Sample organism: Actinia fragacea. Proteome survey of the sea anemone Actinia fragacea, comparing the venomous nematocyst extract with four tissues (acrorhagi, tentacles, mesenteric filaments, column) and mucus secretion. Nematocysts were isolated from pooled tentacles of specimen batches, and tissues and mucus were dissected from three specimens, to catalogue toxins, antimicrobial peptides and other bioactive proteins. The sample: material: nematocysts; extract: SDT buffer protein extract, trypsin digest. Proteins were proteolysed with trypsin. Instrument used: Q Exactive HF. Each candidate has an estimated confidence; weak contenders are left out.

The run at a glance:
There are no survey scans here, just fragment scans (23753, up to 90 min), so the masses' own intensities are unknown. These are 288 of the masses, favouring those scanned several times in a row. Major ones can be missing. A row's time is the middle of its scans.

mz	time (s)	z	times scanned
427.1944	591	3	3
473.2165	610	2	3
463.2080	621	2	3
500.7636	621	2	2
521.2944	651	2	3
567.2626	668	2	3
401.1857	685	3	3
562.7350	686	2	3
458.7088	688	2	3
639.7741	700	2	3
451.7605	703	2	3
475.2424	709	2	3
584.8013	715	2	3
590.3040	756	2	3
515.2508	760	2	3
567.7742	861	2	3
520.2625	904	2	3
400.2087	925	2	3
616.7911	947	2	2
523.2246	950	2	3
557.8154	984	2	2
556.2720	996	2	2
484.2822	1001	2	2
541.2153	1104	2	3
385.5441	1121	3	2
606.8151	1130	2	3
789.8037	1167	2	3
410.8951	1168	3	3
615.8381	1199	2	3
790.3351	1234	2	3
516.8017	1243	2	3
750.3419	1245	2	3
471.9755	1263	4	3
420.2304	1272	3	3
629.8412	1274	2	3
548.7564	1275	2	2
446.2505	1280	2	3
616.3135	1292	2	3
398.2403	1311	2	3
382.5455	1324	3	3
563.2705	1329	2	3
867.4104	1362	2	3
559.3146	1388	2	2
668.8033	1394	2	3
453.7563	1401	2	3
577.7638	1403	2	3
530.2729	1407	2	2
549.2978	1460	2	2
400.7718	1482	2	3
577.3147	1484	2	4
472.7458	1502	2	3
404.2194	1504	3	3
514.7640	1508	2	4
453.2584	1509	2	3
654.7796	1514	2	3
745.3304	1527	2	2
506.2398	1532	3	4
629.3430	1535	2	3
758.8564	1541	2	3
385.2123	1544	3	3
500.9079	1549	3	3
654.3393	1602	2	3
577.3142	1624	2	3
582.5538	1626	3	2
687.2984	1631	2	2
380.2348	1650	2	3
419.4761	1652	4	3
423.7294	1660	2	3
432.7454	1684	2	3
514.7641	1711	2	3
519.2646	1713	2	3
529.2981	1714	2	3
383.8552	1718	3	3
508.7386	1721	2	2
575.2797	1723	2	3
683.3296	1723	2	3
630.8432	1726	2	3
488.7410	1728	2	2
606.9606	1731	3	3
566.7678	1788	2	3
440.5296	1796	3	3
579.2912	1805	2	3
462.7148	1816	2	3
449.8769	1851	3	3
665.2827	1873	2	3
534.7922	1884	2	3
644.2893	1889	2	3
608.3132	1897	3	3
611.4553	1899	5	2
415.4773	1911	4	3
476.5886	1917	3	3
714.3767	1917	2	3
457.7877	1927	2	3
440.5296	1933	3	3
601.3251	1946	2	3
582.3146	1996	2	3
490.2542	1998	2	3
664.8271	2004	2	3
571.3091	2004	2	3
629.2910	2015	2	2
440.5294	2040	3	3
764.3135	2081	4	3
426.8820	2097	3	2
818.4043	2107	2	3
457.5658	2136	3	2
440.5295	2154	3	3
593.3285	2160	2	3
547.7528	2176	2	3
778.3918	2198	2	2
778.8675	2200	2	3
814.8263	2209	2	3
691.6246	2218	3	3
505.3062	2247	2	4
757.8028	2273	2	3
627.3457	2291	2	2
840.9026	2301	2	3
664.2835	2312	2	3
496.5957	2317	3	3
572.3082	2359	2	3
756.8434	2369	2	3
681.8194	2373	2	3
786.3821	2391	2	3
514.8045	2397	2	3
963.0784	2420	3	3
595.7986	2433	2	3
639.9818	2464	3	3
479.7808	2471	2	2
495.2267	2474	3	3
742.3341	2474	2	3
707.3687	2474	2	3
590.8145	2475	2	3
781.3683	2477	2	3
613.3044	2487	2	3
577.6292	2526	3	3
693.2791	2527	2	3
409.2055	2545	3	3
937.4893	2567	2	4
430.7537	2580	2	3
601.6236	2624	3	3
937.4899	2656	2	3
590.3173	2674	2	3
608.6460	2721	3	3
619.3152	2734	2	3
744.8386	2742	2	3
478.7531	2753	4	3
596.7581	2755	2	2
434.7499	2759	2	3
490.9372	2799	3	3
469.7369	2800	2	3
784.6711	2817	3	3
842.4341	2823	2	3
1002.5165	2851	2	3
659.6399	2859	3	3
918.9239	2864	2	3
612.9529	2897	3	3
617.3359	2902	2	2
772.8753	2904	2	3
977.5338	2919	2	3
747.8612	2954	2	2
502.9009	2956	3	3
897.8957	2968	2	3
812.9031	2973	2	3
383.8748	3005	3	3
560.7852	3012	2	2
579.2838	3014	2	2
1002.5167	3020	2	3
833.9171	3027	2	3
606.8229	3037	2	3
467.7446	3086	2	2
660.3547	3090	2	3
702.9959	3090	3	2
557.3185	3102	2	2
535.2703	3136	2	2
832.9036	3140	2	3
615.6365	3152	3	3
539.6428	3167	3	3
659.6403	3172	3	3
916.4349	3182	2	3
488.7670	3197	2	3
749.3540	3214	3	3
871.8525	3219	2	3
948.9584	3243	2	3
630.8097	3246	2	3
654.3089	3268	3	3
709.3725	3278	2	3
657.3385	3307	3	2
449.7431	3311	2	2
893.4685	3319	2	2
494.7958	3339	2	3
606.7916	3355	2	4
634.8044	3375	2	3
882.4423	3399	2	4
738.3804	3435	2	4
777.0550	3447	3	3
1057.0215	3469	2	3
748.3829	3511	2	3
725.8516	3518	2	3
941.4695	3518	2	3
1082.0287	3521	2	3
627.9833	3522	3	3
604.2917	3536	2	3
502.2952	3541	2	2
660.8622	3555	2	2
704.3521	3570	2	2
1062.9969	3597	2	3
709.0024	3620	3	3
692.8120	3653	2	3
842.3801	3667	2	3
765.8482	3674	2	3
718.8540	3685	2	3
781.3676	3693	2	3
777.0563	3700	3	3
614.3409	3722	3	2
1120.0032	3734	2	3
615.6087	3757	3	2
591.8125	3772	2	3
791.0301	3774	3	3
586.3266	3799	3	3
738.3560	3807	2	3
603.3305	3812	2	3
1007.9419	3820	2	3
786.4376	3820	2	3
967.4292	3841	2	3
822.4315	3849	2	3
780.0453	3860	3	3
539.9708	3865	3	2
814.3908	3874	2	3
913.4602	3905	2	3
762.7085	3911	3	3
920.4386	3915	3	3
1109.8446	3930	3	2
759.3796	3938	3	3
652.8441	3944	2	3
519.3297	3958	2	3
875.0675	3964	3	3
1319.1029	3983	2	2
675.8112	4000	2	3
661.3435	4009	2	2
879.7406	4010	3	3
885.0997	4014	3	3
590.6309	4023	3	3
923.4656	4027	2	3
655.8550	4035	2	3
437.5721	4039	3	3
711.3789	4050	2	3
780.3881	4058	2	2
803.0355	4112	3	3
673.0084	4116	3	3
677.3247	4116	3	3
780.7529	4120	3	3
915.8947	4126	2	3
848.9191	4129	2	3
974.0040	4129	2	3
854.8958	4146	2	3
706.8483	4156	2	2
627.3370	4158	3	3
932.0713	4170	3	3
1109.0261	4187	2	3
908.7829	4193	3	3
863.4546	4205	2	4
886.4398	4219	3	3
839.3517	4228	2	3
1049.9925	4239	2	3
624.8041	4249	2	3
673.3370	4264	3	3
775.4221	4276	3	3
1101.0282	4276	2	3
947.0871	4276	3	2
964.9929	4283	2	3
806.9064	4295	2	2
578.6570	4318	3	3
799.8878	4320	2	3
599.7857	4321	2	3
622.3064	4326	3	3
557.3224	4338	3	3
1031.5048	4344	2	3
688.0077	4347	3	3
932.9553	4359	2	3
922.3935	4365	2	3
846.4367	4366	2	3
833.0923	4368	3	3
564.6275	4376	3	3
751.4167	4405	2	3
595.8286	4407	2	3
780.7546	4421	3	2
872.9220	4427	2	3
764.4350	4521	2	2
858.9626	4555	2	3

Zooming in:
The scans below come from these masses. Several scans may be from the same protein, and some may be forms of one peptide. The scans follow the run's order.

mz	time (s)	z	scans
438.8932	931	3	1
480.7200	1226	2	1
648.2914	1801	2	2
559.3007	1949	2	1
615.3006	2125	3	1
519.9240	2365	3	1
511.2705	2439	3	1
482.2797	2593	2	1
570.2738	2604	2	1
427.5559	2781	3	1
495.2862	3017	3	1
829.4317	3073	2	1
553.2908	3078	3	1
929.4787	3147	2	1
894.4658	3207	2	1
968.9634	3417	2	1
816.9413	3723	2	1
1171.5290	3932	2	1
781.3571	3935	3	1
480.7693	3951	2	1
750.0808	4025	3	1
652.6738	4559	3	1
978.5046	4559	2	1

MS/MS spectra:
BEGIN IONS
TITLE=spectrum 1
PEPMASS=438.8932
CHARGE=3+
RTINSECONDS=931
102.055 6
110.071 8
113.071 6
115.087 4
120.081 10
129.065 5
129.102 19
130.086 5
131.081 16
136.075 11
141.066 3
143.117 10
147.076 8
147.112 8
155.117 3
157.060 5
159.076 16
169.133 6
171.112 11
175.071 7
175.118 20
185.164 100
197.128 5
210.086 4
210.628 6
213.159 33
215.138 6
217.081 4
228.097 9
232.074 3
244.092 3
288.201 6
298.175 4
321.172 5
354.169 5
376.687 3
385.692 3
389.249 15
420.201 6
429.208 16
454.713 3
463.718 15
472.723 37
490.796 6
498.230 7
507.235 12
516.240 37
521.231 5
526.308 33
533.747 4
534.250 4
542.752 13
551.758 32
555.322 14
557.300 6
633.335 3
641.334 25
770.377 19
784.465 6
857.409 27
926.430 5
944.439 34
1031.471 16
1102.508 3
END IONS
Top hit: LVASSSEDHTIR
Confidence in the match: 99%
Labelled peaks:
- E immonium, 102.055
- H immonium, 110.071
- internal AS-CO, 131.081
- internal AS-H2O, 141.066
- internal VA-CO, 143.117
- internal SS-CO, 147.076
- internal SS-H2O, 157.060
- internal AS, 159.076
- internal VA, 171.112
- internal SS, 175.071
- y(1), 175.118
- a(2), 185.164
- internal TI-H2O, 197.128
- b(2), 213.159
- internal TI, 215.138
- internal SE, 217.081
- y(2), 288.201
- y(5) 2+, 321.172
- y(6)-H2O 2+, 376.687
- y(6) 2+, 385.692
- y(3), 389.249
- y(7)-H2O 2+, 420.201
- y(7) 2+, 429.208
- b(9) 2+, 463.718
- y(8) 2+, 472.723
- y(9)-H2O 2+, 507.235
- y(9) 2+, 516.240
- y(4), 526.308
- y(10)-H2O 2+, 542.752
- y(10) 2+, 551.758
- y(5), 641.334
- y(6), 770.377
- y(7), 857.409
- y(8), 944.439
- y(9), 1031.471
- y(10), 1102.508

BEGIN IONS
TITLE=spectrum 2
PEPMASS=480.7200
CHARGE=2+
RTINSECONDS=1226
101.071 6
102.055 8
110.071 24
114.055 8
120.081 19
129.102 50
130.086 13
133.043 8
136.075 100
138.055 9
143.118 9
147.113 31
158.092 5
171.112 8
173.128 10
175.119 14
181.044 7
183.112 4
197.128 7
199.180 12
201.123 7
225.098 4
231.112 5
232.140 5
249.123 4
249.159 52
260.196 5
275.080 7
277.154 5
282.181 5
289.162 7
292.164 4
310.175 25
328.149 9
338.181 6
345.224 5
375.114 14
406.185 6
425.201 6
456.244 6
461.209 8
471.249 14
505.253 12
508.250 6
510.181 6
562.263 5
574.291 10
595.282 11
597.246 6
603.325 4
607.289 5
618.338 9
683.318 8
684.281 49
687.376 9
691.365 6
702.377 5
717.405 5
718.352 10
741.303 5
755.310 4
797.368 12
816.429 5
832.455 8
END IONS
Top hit: YLSGDDYK
Confidence in the match: 99%
Labelled peaks:
- y(1)-H2O, 129.102
- y(1)-NH3, 130.086
- Y immonium, 136.075
- y(1), 147.113
- a(2), 249.159
- b(2), 277.154
- y(2)-H2O, 292.164
- y(2), 310.175
- internal SGDD, 375.114
- y(3), 425.201
- y(5), 597.246
- y(6), 684.281
- y(7), 797.368

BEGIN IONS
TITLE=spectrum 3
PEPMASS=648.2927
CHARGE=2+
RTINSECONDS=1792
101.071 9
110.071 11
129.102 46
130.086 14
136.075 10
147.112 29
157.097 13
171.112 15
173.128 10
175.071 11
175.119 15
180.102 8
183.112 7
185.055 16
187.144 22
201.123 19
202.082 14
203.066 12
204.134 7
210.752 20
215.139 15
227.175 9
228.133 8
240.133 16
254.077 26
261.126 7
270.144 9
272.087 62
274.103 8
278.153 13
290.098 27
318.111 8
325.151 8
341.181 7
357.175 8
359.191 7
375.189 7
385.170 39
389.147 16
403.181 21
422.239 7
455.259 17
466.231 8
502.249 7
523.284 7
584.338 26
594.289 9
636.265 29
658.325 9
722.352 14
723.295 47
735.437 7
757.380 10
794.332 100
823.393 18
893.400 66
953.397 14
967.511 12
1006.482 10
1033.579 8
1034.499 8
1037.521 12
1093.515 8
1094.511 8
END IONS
Top hit: DSSLVASGGDEMK
Confidence in the match: 99%
Labelled peaks:
- y(1)-H2O, 129.102
- y(1)-NH3, 130.086
- y(1), 147.112
- internal VA, 171.112
- internal SL-CO, 173.128
- a(2), 175.071
- internal SL-H2O, 183.112
- b(2)-H2O, 185.055
- internal SL, 201.123
- internal SGG, 202.082
- b(2), 203.066
- y(2)-NH3, 261.126
- b(3)-H2O, 272.087
- y(2), 278.153
- b(3), 290.098
- a(4), 375.189
- b(4)-H2O, 385.170
- b(4), 403.181
- b(5), 502.249
- y(6), 636.265
- y(7), 723.295
- y(8), 794.332
- y(9), 893.400
- y(10), 1006.482
- y(11), 1093.515
- y(11) isotope, 1094.511

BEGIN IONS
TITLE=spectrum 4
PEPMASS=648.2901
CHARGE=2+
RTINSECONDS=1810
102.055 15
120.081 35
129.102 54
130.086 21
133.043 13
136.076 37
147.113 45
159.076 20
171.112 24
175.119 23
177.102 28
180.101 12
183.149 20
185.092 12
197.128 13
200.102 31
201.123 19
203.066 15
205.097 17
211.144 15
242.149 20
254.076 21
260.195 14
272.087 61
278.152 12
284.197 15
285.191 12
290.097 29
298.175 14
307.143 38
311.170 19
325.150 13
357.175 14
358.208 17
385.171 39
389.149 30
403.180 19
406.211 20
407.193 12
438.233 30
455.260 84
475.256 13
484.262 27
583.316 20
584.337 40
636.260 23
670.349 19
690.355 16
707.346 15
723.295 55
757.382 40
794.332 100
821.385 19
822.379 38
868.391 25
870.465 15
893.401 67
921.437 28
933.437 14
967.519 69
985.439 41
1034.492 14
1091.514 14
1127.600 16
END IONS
The same precursor as scan 3 and at about the same time. Shared peaks include that scan's b(3), b(4), y(1), y(2), y(6), y(7), y(8) and y(9).
Top hit: DSSLVASGGDEMK
Confidence in the match: 99%
Labelled peaks:
- E immonium, 102.055
- y(1)-H2O, 129.102
- y(1)-NH3, 130.086
- y(1), 147.113
- b(2), 203.066
- b(3)-H2O, 272.087
- y(2), 278.152
- internal LVA, 284.197
- b(3), 290.097
- b(4)-H2O, 385.171
- b(4), 403.180
- y(3), 407.193
- y(6), 636.260
- y(7), 723.295
- y(8), 794.332
- y(9), 893.401

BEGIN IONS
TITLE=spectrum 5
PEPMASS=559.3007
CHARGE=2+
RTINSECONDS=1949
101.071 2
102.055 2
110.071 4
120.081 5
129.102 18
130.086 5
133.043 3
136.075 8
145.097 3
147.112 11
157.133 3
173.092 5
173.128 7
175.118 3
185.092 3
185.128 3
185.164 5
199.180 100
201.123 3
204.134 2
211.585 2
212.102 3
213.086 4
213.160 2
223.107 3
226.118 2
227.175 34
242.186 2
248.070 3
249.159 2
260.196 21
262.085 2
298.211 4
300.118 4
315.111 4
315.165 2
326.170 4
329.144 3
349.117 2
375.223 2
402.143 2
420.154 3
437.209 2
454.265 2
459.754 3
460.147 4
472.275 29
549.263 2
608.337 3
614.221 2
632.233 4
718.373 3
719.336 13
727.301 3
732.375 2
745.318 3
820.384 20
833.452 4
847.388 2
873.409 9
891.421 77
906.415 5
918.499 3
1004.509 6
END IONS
Top hit: LIATC[+57.0215]SPDLK
Confidence in the match: 99%
Labelled peaks:
- y(1)-H2O, 129.102
- y(1)-NH3, 130.086
- C(cam) immonium, 133.043
- internal AT-CO, 145.097
- y(1), 147.112
- internal IA-CO, 157.133
- internal AT, 173.092
- internal SP, 185.092
- internal IA, 185.128
- a(2), 199.180
- internal PD, 213.086
- b(2), 227.175
- y(2)-H2O, 242.186
- internal C[+57.0215]S, 248.070
- y(2), 260.196
- internal TC[+57.0215], 262.085
- b(3), 298.211
- internal SPD, 300.118
- internal PDL, 326.170
- internal TC[+57.0215]S, 349.117
- y(3), 375.223
- internal ATC[+57.0215]S, 420.154
- y(8)-H2O 2+, 437.209
- y(4)-H2O, 454.265
- internal C[+57.0215]SPD, 460.147
- y(4), 472.275
- y(6), 719.336
- y(7), 820.384
- y(8)-H2O, 873.409
- y(8), 891.421
- y(9), 1004.509

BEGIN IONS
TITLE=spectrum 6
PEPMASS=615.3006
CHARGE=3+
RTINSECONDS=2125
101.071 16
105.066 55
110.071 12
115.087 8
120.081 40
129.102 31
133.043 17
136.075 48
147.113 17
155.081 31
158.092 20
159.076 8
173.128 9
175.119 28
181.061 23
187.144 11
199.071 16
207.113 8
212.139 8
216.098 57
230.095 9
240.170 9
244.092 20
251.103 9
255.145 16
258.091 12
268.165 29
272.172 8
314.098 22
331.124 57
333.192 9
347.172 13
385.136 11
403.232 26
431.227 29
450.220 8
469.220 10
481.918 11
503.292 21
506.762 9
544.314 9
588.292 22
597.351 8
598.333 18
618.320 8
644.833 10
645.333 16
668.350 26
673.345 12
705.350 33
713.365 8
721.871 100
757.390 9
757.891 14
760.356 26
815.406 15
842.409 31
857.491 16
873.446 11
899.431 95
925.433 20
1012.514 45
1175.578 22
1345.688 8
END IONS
Top hit: SQDAPGLYIGHSDVTQR
Confidence in the match: 99%
Labelled peaks:
- Q immonium, 101.071
- H immonium, 110.071
- Y immonium, 136.075
- internal PG, 155.081
- y(1)-NH3, 158.092
- y(1), 175.119
- b(2)-NH3, 199.071
- b(2), 216.098
- internal QD, 244.092
- internal PGL, 268.165
- b(3)-NH3, 314.098
- b(3), 331.124
- b(4)-NH3, 385.136
- internal PGLY, 431.227
- y(8) 2+, 450.220
- y(4), 503.292
- y(9) 2+, 506.762
- internal PGLYI, 544.314
- y(10) 2+, 588.292
- y(5), 618.320
- y(11) 2+, 644.833
- y(11) 2+ isotope, 645.333
- y(12) 2+, 673.345
- y(6), 705.350
- y(13)-NH3 2+, 713.365
- y(13) 2+, 721.871
- y(14) 2+, 757.390
- y(14) 2+ isotope, 757.891
- y(7), 842.409
- y(8), 899.431
- y(9), 1012.514
- y(10), 1175.578
- y(12), 1345.688

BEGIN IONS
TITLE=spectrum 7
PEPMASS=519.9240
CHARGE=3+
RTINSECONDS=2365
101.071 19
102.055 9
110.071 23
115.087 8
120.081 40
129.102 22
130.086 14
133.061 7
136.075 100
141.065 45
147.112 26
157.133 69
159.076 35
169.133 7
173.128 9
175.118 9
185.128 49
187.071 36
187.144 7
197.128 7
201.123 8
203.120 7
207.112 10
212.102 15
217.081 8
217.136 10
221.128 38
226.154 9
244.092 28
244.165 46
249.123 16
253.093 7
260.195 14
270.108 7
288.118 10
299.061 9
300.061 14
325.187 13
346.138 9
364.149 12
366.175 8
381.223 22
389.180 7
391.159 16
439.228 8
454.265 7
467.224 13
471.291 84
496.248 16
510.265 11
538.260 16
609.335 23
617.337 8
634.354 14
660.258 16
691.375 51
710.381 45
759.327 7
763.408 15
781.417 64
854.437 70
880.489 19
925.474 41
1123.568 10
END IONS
Top hit: ADTFDQVATLDHPK
Confidence in the match: 99%
Labelled peaks:
- Q immonium, 101.071
- H immonium, 110.071
- F immonium, 120.081
- y(1)-H2O, 129.102
- y(1)-NH3, 130.086
- y(1), 147.112
- a(2), 159.076
- b(2), 187.071
- y(2)-H2O, 226.154
- y(2), 244.165
- b(3)-H2O, 270.108
- b(3), 288.118
- internal DTF-H2O, 346.138
- internal DTF, 364.149
- internal LDH, 366.175
- y(3), 381.223
- internal FDQ, 391.159
- internal TLDH, 467.224
- y(4), 496.248
- y(5), 609.335
- b(6)-H2O, 660.258
- y(6), 710.381
- b(7)-H2O, 759.327
- y(7)-H2O, 763.408
- y(7), 781.417
- y(8), 880.489
- y(10), 1123.568

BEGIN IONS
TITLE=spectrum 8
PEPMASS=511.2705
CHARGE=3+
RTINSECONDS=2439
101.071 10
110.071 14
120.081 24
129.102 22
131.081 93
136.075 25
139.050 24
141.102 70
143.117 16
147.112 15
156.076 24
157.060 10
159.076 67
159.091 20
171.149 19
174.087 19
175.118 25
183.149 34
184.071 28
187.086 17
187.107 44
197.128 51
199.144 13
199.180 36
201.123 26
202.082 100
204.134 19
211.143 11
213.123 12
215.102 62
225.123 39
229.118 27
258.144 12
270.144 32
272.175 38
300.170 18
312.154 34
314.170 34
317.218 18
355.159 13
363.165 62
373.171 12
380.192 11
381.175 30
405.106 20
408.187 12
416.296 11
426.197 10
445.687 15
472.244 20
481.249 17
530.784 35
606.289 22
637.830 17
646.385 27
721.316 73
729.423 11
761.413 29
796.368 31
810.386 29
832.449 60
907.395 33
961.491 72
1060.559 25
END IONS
Top hit: SAVDVVEADTELKR
Confidence in the match: 99%
Labelled peaks:
- a(2), 131.081
- b(2), 159.076
- y(1), 175.118
- b(3), 258.144
- internal VDV, 314.170
- b(4)-H2O, 355.159
- b(4), 373.171
- y(3), 416.296
- y(8) 2+, 481.249
- y(9) 2+, 530.784
- y(11) 2+, 637.830
- y(5), 646.385
- y(6), 761.413
- y(7), 832.449
- y(8), 961.491
- y(9), 1060.559

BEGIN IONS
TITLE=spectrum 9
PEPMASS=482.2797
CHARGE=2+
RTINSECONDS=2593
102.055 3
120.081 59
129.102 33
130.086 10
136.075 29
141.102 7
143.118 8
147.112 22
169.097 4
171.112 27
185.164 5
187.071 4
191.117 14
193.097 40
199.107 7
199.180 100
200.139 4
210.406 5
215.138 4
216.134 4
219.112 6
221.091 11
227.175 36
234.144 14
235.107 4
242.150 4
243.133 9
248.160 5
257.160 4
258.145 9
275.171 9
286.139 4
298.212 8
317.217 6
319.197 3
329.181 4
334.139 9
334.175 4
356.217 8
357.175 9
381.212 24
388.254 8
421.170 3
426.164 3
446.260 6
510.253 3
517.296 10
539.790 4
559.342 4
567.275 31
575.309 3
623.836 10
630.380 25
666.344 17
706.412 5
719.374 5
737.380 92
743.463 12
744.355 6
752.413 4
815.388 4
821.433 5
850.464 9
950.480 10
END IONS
Top hit: LIAVGEFSK
Confidence in the match: 99%
Labelled peaks:
- E immonium, 102.055
- F immonium, 120.081
- y(1)-H2O, 129.102
- y(1)-NH3, 130.086
- internal AV-CO, 143.118
- y(1), 147.112
- internal AV, 171.112
- internal GE, 187.071
- a(2), 199.180
- y(2)-H2O, 216.134
- b(2), 227.175
- y(2), 234.144
- internal FS, 235.107
- internal VGE, 286.139
- b(3), 298.212
- internal GEF, 334.139
- internal AVGE, 357.175
- y(3), 381.212
- internal GEFS, 421.170
- y(4), 510.253
- y(5), 567.275
- y(6), 666.344
- y(7)-H2O, 719.374
- y(7), 737.380
- y(8), 850.464
Likely interfering peptide: TPPAKEDFLEGLK (3+), giving b(2) 199.107, y(3) 317.217, y(4) 446.260, y(5) 559.342, y(6) 706.412, y(7) 821.433, y(8) 950.480

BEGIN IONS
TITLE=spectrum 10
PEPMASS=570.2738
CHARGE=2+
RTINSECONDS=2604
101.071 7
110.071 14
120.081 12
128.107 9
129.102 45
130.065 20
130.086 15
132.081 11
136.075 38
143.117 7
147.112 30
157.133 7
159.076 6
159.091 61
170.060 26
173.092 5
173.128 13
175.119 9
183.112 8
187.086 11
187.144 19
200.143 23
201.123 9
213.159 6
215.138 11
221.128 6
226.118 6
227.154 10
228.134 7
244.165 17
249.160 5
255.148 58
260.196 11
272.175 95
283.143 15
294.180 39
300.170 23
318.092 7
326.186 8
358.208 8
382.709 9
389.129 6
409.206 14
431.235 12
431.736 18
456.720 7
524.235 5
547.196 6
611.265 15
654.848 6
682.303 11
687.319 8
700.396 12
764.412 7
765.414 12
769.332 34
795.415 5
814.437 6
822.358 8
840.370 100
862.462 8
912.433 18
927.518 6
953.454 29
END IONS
Top hit: WLASASDDFK
Confidence in the match: 99%
Labelled peaks:
- F immonium, 120.081
- y(1)-H2O, 129.102
- y(1)-NH3, 130.086
- y(1), 147.112
- internal AS, 159.076
- W immonium, 159.091
- a(2), 272.175
- y(2), 294.180
- b(2), 300.170
- internal SDD, 318.092
- internal ASDD, 389.129
- y(3), 409.206
- y(4), 524.235
- y(5), 611.265
- y(6), 682.303
- y(7), 769.332
- y(8)-H2O, 822.358
- y(8), 840.370
- y(9), 953.454

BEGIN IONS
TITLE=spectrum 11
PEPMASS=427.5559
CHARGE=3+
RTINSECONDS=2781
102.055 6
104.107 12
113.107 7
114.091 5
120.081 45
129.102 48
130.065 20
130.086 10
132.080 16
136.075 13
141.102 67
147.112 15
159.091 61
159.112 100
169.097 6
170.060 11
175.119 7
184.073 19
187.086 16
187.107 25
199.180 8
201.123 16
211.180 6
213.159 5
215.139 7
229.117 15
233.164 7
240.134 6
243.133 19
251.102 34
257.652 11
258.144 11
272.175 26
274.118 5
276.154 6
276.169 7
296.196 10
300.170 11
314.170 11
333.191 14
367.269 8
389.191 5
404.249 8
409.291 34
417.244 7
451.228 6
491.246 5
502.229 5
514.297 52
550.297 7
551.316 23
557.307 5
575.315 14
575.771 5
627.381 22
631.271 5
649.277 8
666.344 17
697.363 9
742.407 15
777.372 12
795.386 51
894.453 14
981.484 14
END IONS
Top hit: LWSVEDFKEK
Confidence in the match: 99%
Labelled peaks:
- E immonium, 102.055
- F immonium, 120.081
- y(1)-H2O, 129.102
- y(1)-NH3, 130.086
- y(1), 147.112
- W immonium, 159.091
- y(2)-H2O, 258.144
- a(2), 272.175
- y(2), 276.154
- b(2), 300.170
- y(6)-H2O 2+, 389.191
- y(3), 404.249
- y(8) 2+, 491.246
- internal WSVE, 502.229
- y(4), 551.316
- y(9)-NH3 2+, 575.771
- y(5), 666.344
- y(6)-H2O, 777.372
- y(6), 795.386
- y(7), 894.453
- y(8), 981.484

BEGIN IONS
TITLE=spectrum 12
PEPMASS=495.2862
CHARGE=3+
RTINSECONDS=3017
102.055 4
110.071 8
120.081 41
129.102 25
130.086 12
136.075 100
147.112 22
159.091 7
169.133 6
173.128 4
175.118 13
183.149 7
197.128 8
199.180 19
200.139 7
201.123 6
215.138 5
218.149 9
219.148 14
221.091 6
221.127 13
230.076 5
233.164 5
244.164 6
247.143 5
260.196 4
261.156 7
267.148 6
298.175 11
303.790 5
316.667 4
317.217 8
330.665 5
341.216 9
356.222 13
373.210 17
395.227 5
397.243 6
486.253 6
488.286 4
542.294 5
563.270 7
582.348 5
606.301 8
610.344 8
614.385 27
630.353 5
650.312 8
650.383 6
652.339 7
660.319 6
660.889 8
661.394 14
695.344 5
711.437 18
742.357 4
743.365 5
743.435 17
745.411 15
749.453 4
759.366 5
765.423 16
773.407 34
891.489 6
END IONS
Top hit: YGWRPLPPSIVAK
Confidence in the match: 99%
Labelled peaks:
- y(1)-H2O, 129.102
- y(1)-NH3, 130.086
- Y immonium, 136.075
- y(1), 147.112
- W immonium, 159.091
- y(2)-H2O, 200.139
- y(2)-NH3, 201.123
- y(2), 218.149
- b(2), 221.091
- internal PSI, 298.175
- y(3), 317.217
- b(5) 2+, 330.665
- y(7) 2+, 356.222
- internal LPPS, 395.227
- internal PSIV, 397.243
- b(4), 563.270
- y(6), 614.385
- b(5), 660.319
- y(12) 2+, 660.889
- y(7), 711.437
- a(6), 745.411
- b(6), 773.407

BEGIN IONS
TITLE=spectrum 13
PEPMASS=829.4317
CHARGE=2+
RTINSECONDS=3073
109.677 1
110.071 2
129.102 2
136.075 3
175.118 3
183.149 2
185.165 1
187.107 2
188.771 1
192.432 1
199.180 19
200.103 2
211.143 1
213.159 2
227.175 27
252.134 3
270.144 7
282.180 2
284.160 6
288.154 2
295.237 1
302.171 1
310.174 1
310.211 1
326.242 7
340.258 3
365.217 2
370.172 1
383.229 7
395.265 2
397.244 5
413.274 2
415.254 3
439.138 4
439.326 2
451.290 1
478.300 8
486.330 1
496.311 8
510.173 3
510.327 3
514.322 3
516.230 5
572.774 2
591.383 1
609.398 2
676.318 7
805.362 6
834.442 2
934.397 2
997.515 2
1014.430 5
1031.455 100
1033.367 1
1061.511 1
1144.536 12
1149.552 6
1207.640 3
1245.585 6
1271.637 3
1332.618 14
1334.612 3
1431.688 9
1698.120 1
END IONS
Top hit: LIVSTLPEEGGC[+57.0215]LNR
Confidence in the match: 99%
Labelled peaks:
- y(1), 175.118
- internal LP-CO, 183.149
- internal IV-CO, 185.165
- internal VS, 187.107
- a(2), 199.180
- internal LP, 211.143
- internal IV, 213.159
- b(2), 227.175
- internal VST-H2O, 270.144
- internal STL-H2O, 284.160
- internal VST, 288.154
- internal STL, 302.171
- b(3), 326.242
- b(4)-H2O, 395.265
- b(4), 413.274
- a(5), 486.330
- b(5)-H2O, 496.311
- b(5), 514.322
- y(9) 2+, 516.230
- y(10) 2+, 572.774
- b(6)-H2O, 609.398
- y(6), 676.318
- y(7), 805.362
- y(8), 934.397
- y(9)-NH3, 1014.430
- y(9), 1031.455
- y(10), 1144.536
- y(11), 1245.585
- y(12), 1332.618
- y(13), 1431.688

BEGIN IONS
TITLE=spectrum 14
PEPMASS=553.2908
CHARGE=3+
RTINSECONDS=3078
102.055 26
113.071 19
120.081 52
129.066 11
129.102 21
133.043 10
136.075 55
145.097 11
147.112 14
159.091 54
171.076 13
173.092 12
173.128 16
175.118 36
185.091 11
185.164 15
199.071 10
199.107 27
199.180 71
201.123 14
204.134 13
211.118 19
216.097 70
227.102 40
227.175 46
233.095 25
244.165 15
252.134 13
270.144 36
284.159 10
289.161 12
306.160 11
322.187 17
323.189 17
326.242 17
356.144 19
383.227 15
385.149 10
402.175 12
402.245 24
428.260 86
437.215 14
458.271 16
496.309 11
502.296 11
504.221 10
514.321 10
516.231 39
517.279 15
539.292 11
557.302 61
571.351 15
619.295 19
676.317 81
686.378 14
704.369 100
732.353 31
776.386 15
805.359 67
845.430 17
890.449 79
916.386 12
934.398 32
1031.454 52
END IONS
The same neutral mass as scan 13, in a different charge state and at about the same time. The peaks in common include scan 13's b(3), b(5), y(1), y(6), y(7), y(8), y(9) and y(9) 2+.
Top hit: LIVSTLPEEGGC[+57.0215]LNR
Confidence in the match: 99%
Labelled peaks:
- E immonium, 102.055
- C(cam) immonium, 133.043
- y(1), 175.118
- a(2), 199.180
- b(2), 227.175
- y(2), 289.161
- b(3), 326.242
- internal PEE, 356.144
- y(3), 402.245
- b(5)-H2O, 496.309
- b(5), 514.321
- y(9) 2+, 516.231
- y(5), 619.295
- y(6), 676.317
- y(7), 805.359
- y(8)-H2O, 916.386
- y(8), 934.398
- y(9), 1031.454
Likely interfering peptide: TNWFEPVGR (2+), giving b(2) 216.097, b(3) 402.175, y(4) 428.260, y(5) 557.302, y(6) 704.369, y(7) 890.449

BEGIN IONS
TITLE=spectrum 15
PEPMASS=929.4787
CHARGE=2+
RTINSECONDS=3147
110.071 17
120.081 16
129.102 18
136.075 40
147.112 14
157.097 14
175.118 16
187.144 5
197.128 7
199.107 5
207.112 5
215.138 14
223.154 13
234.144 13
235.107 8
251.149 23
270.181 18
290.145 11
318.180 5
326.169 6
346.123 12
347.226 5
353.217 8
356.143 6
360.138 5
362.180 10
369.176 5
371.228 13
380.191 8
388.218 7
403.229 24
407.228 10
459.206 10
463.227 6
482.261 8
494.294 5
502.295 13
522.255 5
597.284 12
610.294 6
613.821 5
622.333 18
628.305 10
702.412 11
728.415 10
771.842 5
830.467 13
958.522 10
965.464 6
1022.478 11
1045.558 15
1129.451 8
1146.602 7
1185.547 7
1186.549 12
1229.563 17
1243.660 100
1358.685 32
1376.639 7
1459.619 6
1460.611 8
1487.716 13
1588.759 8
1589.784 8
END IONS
Top hit: GVLTEDPTSQQSLVIDR
Confidence in the match: 99%
Labelled peaks:
- a(2), 129.102
- b(2), 157.097
- y(1), 175.118
- internal LT-CO, 187.144
- internal LT-H2O, 197.128
- internal PT, 199.107
- internal LT, 215.138
- b(3), 270.181
- y(2), 290.145
- internal TED, 346.123
- b(4)-H2O, 353.217
- b(4), 371.228
- y(3), 403.229
- internal LTED, 459.206
- b(5)-H2O, 482.261
- y(4), 502.295
- b(6)-H2O, 597.284
- y(11)-NH3 2+, 613.821
- y(11) 2+, 622.333
- y(6), 702.412
- y(7), 830.467
- y(8), 958.522
- y(9), 1045.558
- y(10), 1146.602
- y(11), 1243.660
- y(12), 1358.685
- y(13), 1487.716

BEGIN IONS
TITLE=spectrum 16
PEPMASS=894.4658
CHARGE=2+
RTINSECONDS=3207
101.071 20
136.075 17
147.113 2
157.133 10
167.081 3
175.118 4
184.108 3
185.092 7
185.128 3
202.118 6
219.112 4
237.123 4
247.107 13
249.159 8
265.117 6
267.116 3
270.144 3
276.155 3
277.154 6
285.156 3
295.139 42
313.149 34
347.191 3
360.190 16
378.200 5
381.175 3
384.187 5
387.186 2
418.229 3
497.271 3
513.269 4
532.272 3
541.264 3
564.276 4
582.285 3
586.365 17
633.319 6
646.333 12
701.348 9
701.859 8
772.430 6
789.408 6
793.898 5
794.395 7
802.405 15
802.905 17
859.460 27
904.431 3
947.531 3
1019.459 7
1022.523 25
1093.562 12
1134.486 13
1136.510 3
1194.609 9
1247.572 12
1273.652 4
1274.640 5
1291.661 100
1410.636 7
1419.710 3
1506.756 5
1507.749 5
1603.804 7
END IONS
Top hit: AIPSQPTAYSADALNIR
Confidence in the match: 99%
Labelled peaks:
- Q immonium, 101.071
- Y immonium, 136.075
- a(2), 157.133
- internal PS-H2O, 167.081
- y(1), 175.118
- internal PS, 185.092
- b(2), 185.128
- internal PTA, 270.144
- internal PSQ-H2O, 295.139
- internal PSQ, 313.149
- b(5), 497.271
- internal PSQPTA, 582.285
- y(5), 586.365
- y(12) 2+, 646.333
- y(7), 772.430
- y(15)-NH3 2+, 793.898
- y(15)-NH3 2+ isotope, 794.395
- y(15) 2+, 802.405
- y(15) 2+ isotope, 802.905
- y(8), 859.460
- y(9), 1022.523
- y(10), 1093.562
- y(11), 1194.609
- y(12)-H2O, 1273.652
- y(12)-NH3, 1274.640
- y(12), 1291.661
- y(13), 1419.710
- y(14), 1506.756
- y(14) isotope, 1507.749
- y(15), 1603.804
Likely interfering peptide: YTLYLDDDGVTNAAEK (2+), giving y(1) 147.113, b(2) 265.117, y(2) 276.155, y(3) 347.191, b(3) 378.200, y(4) 418.229, y(5) 532.272, b(4) 541.264, y(6) 633.319, y(8) 789.408, y(9) 904.431, y(10) 1019.459, y(11) 1134.486, y(12) 1247.572, y(13) 1410.636

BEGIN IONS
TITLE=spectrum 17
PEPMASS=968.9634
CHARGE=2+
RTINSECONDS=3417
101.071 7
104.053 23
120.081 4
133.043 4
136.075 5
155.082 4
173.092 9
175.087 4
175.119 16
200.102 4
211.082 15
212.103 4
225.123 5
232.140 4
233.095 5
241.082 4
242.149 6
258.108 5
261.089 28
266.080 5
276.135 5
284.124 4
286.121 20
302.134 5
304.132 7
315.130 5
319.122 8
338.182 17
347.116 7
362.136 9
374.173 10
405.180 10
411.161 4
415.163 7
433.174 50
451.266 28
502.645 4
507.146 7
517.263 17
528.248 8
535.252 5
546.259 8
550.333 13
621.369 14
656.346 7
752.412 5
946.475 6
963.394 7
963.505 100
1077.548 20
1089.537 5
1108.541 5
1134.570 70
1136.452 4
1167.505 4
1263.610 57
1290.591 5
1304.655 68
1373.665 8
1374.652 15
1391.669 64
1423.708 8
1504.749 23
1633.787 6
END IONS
Top hit: ATMEIQEGNPNMAVLYR
Confidence in the match: 99%
Labelled peaks:
- Q immonium, 101.071
- M immonium, 104.053
- Y immonium, 136.075
- b(2)-H2O, 155.082
- b(2), 173.092
- y(1), 175.119
- internal NP, 212.103
- internal TM, 233.095
- internal IQ, 242.149
- internal QE, 258.108
- internal ME, 261.089
- a(3), 276.135
- b(3)-H2O, 286.121
- b(3), 304.132
- internal QEG, 315.130
- y(2), 338.182
- internal TME, 362.136
- internal MEI, 374.173
- a(4), 405.180
- b(4)-H2O, 415.163
- b(4), 433.174
- y(3), 451.266
- b(5)-H2O, 528.248
- b(5), 546.259
- y(4), 550.333
- y(5), 621.369
- y(6), 752.412
- y(8)-NH3, 946.475
- y(8), 963.505
- y(9), 1077.548
- y(10), 1134.570
- b(11)-H2O, 1167.505
- y(11), 1263.610
- y(12)-H2O, 1373.665
- y(12)-NH3, 1374.652
- y(12), 1391.669
- y(13), 1504.749
- y(14), 1633.787

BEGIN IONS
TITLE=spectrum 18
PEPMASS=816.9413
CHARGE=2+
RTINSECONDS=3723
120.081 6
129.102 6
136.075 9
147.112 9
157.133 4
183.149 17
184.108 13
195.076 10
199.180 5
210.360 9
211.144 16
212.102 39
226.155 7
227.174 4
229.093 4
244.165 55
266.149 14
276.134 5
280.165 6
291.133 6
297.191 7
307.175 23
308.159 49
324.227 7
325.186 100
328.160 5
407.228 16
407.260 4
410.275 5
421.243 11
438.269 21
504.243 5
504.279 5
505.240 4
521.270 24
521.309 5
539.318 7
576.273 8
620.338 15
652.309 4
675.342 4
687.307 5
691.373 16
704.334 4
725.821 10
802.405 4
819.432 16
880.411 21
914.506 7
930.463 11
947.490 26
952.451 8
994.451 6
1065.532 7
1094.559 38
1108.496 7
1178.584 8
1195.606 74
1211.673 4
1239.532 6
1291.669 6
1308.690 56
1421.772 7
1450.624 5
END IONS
Top hit: NPILTFQQAVNYPK
Confidence in the match: 99%
Labelled peaks:
- F immonium, 120.081
- y(1)-H2O, 129.102
- Y immonium, 136.075
- y(1), 147.112
- internal PI-CO, 183.149
- a(2), 184.108
- b(2)-NH3, 195.076
- internal IL-CO, 199.180
- internal PI, 211.144
- b(2), 212.102
- y(2)-H2O, 226.155
- internal IL, 227.174
- y(2), 244.165
- internal FQ, 276.134
- a(3), 297.191
- b(3)-H2O, 307.175
- b(3)-NH3, 308.159
- internal PIL, 324.227
- b(3), 325.186
- internal QQA, 328.160
- y(3), 407.228
- a(4), 410.275
- b(4)-NH3, 421.243
- b(4), 438.269
- y(4)-NH3, 504.243
- internal TFQQ, 505.240
- y(4), 521.270
- b(5)-H2O, 521.309
- b(5), 539.318
- y(5), 620.338
- y(6), 691.373
- y(7)-NH3, 802.405
- y(7), 819.432
- y(8)-NH3, 930.463
- y(8), 947.490
- y(9), 1094.559
- y(10)-NH3, 1178.584
- y(10), 1195.606
- y(11)-NH3, 1291.669
- y(11), 1308.690
- y(12), 1421.772

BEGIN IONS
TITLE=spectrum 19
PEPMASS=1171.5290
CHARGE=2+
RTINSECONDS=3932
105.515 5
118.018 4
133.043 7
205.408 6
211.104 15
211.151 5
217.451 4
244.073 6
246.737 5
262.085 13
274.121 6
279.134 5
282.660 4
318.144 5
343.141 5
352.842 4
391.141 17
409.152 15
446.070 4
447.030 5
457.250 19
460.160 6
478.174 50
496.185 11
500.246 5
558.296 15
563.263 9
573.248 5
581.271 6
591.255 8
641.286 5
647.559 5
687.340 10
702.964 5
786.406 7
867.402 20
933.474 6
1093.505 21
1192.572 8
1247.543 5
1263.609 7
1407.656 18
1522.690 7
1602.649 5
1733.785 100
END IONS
Top hit: C[+57.0215]TFSIPNDGSAVC[+57.0215]FVETPQGR
Confidence in the match: 99%
Labelled peaks:
- a(1), 133.043
- b(2)-H2O, 244.073
- b(2), 262.085
- b(3)-H2O, 391.141
- b(3), 409.152
- y(4), 457.250
- b(4)-H2O, 478.174
- b(4), 496.185
- y(5), 558.296
- b(5)-H2O, 591.255
- y(6), 687.340
- y(7), 786.406
- y(16) 2+, 867.402
- y(8), 933.474
- y(9), 1093.505
- y(10), 1192.572
- y(11), 1263.609
- y(13), 1407.656
- y(14), 1522.690
- y(16), 1733.785

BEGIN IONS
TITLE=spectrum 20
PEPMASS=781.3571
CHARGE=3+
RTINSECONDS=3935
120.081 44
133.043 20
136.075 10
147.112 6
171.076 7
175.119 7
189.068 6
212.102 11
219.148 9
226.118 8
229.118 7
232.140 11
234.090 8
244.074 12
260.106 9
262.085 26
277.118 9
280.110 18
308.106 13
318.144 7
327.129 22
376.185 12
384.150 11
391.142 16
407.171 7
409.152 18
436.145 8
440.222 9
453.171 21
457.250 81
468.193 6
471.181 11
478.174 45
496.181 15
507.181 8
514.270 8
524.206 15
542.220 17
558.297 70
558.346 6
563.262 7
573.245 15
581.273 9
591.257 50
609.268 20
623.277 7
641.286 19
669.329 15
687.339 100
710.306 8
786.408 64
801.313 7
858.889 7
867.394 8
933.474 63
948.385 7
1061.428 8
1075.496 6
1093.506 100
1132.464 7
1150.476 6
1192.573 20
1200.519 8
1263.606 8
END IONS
Same neutral mass as scan 19, at another charge and at about the same time. The peaks in common include scan 19's y(5), y(6), y(7), y(8), y(9), y(10), y(11) and y(16) 2+.
Top hit: C[+57.0215]TFSIPNDGSAVC[+57.0215]FVETPQGR
Confidence in the match: 99%
Labelled peaks:
- F immonium, 120.081
- a(1), 133.043
- y(1), 175.119
- internal PN, 212.102
- internal PQ, 226.118
- internal VE, 229.118
- y(2), 232.140
- a(2), 234.090
- b(2)-H2O, 244.074
- internal VC[+57.0215], 260.106
- b(2), 262.085
- internal C[+57.0215]F-CO, 280.110
- internal C[+57.0215]F, 308.106
- internal PND, 327.129
- internal FVE, 376.185
- internal PNDG, 384.150
- b(3)-H2O, 391.142
- internal VC[+57.0215]F, 407.171
- b(3), 409.152
- y(4)-NH3, 440.222
- y(4), 457.250
- a(4), 468.193
- internal PNDGS, 471.181
- b(4)-H2O, 478.174
- b(4), 496.181
- internal PNDGSA, 542.220
- y(5), 558.297
- a(5), 581.273
- b(5)-H2O, 591.257
- b(5), 609.268
- y(6)-H2O, 669.329
- y(6), 687.339
- y(7), 786.408
- y(16)-NH3 2+, 858.889
- y(16) 2+, 867.394
- y(8), 933.474
- b(10)-H2O, 1061.428
- y(9)-H2O, 1075.496
- y(9), 1093.506
- b(11)-H2O, 1132.464
- b(11), 1150.476
- y(10), 1192.573
- y(11), 1263.606

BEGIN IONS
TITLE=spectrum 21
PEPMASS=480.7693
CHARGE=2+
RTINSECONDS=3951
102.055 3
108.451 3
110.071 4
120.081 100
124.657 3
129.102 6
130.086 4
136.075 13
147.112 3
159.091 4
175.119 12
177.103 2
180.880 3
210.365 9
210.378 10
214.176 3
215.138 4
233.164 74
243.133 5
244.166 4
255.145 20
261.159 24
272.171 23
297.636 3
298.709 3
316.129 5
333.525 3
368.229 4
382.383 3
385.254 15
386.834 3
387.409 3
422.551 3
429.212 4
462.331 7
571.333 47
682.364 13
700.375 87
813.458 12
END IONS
Top hit: FLEWLPR
Confidence in the match: 99%
Labelled peaks:
- E immonium, 102.055
- F immonium, 120.081
- W immonium, 159.091
- y(1), 175.119
- internal LE-CO, 215.138
- a(2), 233.164
- internal LE, 243.133
- y(2)-NH3, 255.145
- b(2), 261.159
- y(2), 272.171
- internal EW, 316.129
- y(3)-NH3, 368.229
- y(3), 385.254
- internal LEW, 429.212
- y(4), 571.333
- y(5)-H2O, 682.364
- y(5), 700.375
- y(6), 813.458

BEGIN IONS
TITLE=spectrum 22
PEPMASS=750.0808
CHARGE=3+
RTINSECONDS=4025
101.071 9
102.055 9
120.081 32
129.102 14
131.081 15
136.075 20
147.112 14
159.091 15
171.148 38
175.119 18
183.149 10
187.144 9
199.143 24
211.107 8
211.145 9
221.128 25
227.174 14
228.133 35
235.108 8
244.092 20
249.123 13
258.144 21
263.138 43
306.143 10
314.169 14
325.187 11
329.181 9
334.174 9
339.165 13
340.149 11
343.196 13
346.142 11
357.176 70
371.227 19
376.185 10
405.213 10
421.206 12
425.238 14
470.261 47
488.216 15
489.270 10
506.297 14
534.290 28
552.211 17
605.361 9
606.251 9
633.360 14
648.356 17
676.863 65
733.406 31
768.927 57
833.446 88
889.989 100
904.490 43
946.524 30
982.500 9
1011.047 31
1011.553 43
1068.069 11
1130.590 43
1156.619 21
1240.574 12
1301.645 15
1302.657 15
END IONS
Top hit: INEIIEAIGPANPLREEITR
Confidence in the match: 99%
Labelled peaks:
- E immonium, 102.055
- y(1), 175.119
- internal PL-CO, 183.149
- b(2)-NH3, 211.107
- internal PL, 211.145
- internal II, 227.174
- b(2), 228.133
- internal NE, 244.092
- internal IEA, 314.169
- internal NPL, 325.187
- a(3), 329.181
- b(3)-H2O, 339.165
- b(3)-NH3, 340.149
- b(3), 357.176
- b(4), 470.261
- y(11) 2+, 648.356
- y(12) 2+, 676.863
- y(13) 2+, 733.406
- y(14) 2+, 768.927
- y(15) 2+, 833.446
- y(16) 2+, 889.989
- y(17) 2+, 946.524
- y(18) 2+, 1011.047
- y(18) 2+ isotope, 1011.553
- y(19) 2+, 1068.069

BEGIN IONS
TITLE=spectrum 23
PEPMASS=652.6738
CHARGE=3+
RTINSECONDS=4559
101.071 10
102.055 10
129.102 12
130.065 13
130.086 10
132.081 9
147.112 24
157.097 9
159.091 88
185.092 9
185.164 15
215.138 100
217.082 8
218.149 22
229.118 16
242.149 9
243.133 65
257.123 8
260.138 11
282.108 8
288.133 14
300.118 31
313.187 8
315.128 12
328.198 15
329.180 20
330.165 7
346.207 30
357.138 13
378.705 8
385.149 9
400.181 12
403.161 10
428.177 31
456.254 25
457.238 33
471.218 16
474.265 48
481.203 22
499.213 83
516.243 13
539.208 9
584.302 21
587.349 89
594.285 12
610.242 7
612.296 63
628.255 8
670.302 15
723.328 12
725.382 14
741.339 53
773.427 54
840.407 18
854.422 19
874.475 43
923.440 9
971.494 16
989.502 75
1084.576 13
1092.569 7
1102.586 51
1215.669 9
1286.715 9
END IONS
Top hit: LEPSDGAAILDTWLQQAK
Confidence in the match: 99%
Labelled peaks:
- Q immonium, 101.071
- E immonium, 102.055
- y(1)-H2O, 129.102
- y(1)-NH3, 130.086
- y(1), 147.112
- internal PS-CO, 157.097
- W immonium, 159.091
- internal PS, 185.092
- a(2), 215.138
- internal DT, 217.082
- y(2), 218.149
- internal LD, 229.118
- internal LQ, 242.149
- b(2), 243.133
- internal QQ, 257.123
- internal TW-CO, 260.138
- internal PSD-H2O, 282.108
- internal TW, 288.133
- internal PSD, 300.118
- internal GAAI, 313.187
- internal DGAA, 315.128
- y(3)-H2O, 328.198
- y(3)-NH3, 329.180
- internal LDT, 330.165
- y(3), 346.207
- internal PSDG, 357.138
- y(6)-NH3 2+, 378.705
- internal DTW-H2O, 385.149
- internal DTW, 403.161
- internal PSDGA, 428.177
- y(4)-H2O, 456.254
- y(4)-NH3, 457.238
- y(4), 474.265
- internal PSDGAA, 499.213
- internal LDTW, 516.243
- y(5), 587.349
- b(7), 670.302
- b(8)-H2O, 723.328
- b(8), 741.339
- y(6), 773.427
- b(9), 854.422
- y(7), 874.475
- y(8)-H2O, 971.494
- y(8), 989.502
- y(9)-H2O, 1084.576
- y(9), 1102.586
- y(10), 1215.669
- y(11), 1286.715

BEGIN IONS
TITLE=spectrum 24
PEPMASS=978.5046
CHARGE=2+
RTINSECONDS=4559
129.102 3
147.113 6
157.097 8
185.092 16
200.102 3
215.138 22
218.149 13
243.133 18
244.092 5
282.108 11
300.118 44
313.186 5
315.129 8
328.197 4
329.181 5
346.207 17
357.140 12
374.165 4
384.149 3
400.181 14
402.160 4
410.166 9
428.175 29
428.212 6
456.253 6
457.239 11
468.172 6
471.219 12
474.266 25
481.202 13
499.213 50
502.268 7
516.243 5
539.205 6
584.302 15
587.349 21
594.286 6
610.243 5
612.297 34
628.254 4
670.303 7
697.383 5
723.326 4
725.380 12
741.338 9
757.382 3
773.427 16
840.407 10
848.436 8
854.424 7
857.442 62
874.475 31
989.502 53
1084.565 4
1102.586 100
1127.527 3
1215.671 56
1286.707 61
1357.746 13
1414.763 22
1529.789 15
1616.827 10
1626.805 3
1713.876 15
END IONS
Same neutral mass as scan 23, in a different charge state and at about the same time. Recurring here: that scan's y(4), y(5), y(6), y(7), y(8), y(9), y(10) and y(11).
Top hit: LEPSDGAAILDTWLQQAK
Confidence in the match: 99%
Labelled peaks:
- y(1)-H2O, 129.102
- y(1), 147.113
- internal PS-CO, 157.097
- internal PS, 185.092
- internal QA, 200.102
- a(2), 215.138
- y(2), 218.149
- b(2), 243.133
- internal DGA, 244.092
- internal PSD-H2O, 282.108
- internal PSD, 300.118
- internal GAAI, 313.186
- internal DGAA, 315.129
- y(3)-H2O, 328.197
- y(3)-NH3, 329.181
- y(3), 346.207
- internal PSDG, 357.140
- internal PSDGA, 428.175
- y(4)-H2O, 456.253
- y(4)-NH3, 457.239
- y(4), 474.266
- internal PSDGAA, 499.213
- internal LDTW, 516.243
- y(5), 587.349
- b(7), 670.303
- b(8)-H2O, 723.326
- b(8), 741.338
- y(6), 773.427
- y(16)-H2O 2+, 848.436
- b(9), 854.424
- y(16) 2+, 857.442
- y(7), 874.475
- y(8), 989.502
- y(9), 1102.586
- y(10), 1215.671
- y(11), 1286.707
- y(12), 1357.746
- y(13), 1414.763
- y(14), 1529.789
- y(15), 1616.827
- y(16), 1713.876

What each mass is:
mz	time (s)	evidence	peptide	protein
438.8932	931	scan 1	LVASSSEDHTIR	NACHT domain- and WD repeat-containing protein 1-like isoform X1 (A0A6P8H377)
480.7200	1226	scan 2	YLSGDDYK	NACHT domain- and WD repeat-containing protein 1-like isoform X1 (A0A6P8H377)
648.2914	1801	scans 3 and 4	DSSLVASGGDEMK	NACHT domain- and WD repeat-containing protein 1-like isoform X1 (A0A6P8H377)
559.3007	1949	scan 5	LIATC[+57.0215]SPDLK	NACHT domain- and WD repeat-containing protein 1-like isoform X1 (A0A6P8H377)
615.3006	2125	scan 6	SQDAPGLYIGHSDVTQR	NACHT domain- and WD repeat-containing protein 1-like isoform X1 (A0A6P8H377)
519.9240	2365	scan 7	ADTFDQVATLDHPK	NACHT domain- and WD repeat-containing protein 1-like isoform X1 (A0A6P8H377)
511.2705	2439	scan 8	SAVDVVEADTELKR	NACHT domain- and WD repeat-containing protein 1-like isoform X1 (A0A6P8H377)
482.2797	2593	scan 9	LIAVGEFSK	NACHT domain- and WD repeat-containing protein 1-like isoform X1 (A0A6P8H377)
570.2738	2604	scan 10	WLASASDDFK	NACHT domain- and WD repeat-containing protein 1-like isoform X1 (A0A6P8H377)
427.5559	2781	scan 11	LWSVEDFKEK	NACHT domain- and WD repeat-containing protein 1-like isoform X1 (A0A6P8H377)
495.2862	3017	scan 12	YGWRPLPPSIVAK	NACHT domain- and WD repeat-containing protein 1-like isoform X1 (A0A6P8H377)
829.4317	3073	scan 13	LIVSTLPEEGGC[+57.0215]LNR	NACHT domain- and WD repeat-containing protein 1-like isoform X1 (A0A6P8H377)
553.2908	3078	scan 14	LIVSTLPEEGGC[+57.0215]LNR	NACHT domain- and WD repeat-containing protein 1-like isoform X1 (A0A6P8H377)
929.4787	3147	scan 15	GVLTEDPTSQQSLVIDR	NACHT domain- and WD repeat-containing protein 1-like isoform X1 (A0A6P8H377)
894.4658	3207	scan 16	AIPSQPTAYSADALNIR	NACHT domain- and WD repeat-containing protein 1-like isoform X1 (A0A6P8H377)
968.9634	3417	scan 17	ATMEIQEGNPNMAVLYR	a variant or close relative of NACHT domain- and WD repeat-containing protein 1-like isoform X1 (A0A6P8H377)
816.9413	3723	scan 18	NPILTFQQAVNYPK	NACHT domain- and WD repeat-containing protein 1-like isoform X1 (A0A6P8H377)
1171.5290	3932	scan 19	C[+57.0215]TFSIPNDGSAVC[+57.0215]FVETPQGR	NACHT domain- and WD repeat-containing protein 1-like isoform X1 (A0A6P8H377)
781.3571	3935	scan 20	C[+57.0215]TFSIPNDGSAVC[+57.0215]FVETPQGR	NACHT domain- and WD repeat-containing protein 1-like isoform X1 (A0A6P8H377)
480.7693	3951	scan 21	FLEWLPR	NACHT domain- and WD repeat-containing protein 1-like isoform X1 (A0A6P8H377)
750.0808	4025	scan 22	INEIIEAIGPANPLREEITR	NACHT domain- and WD repeat-containing protein 1-like isoform X1 (A0A6P8H377)
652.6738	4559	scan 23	LEPSDGAAILDTWLQQAK	NACHT domain- and WD repeat-containing protein 1-like isoform X1 (A0A6P8H377)
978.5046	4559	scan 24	LEPSDGAAILDTWLQQAK	NACHT domain- and WD repeat-containing protein 1-like isoform X1 (A0A6P8H377)

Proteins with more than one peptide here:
- Scans 1, 2, 3, 4, 5, 6, 7, 8, 9, 10, 11, 12, 13, 14, 15, 16, 17, 18, 19, 20, 21, 22, 23 and 24: 20 peptides of NACHT domain- and WD repeat-containing protein 1-like isoform X1 (LOC116288205, A0A6P8H377, Actinia tenebrosa) or of its close relatives.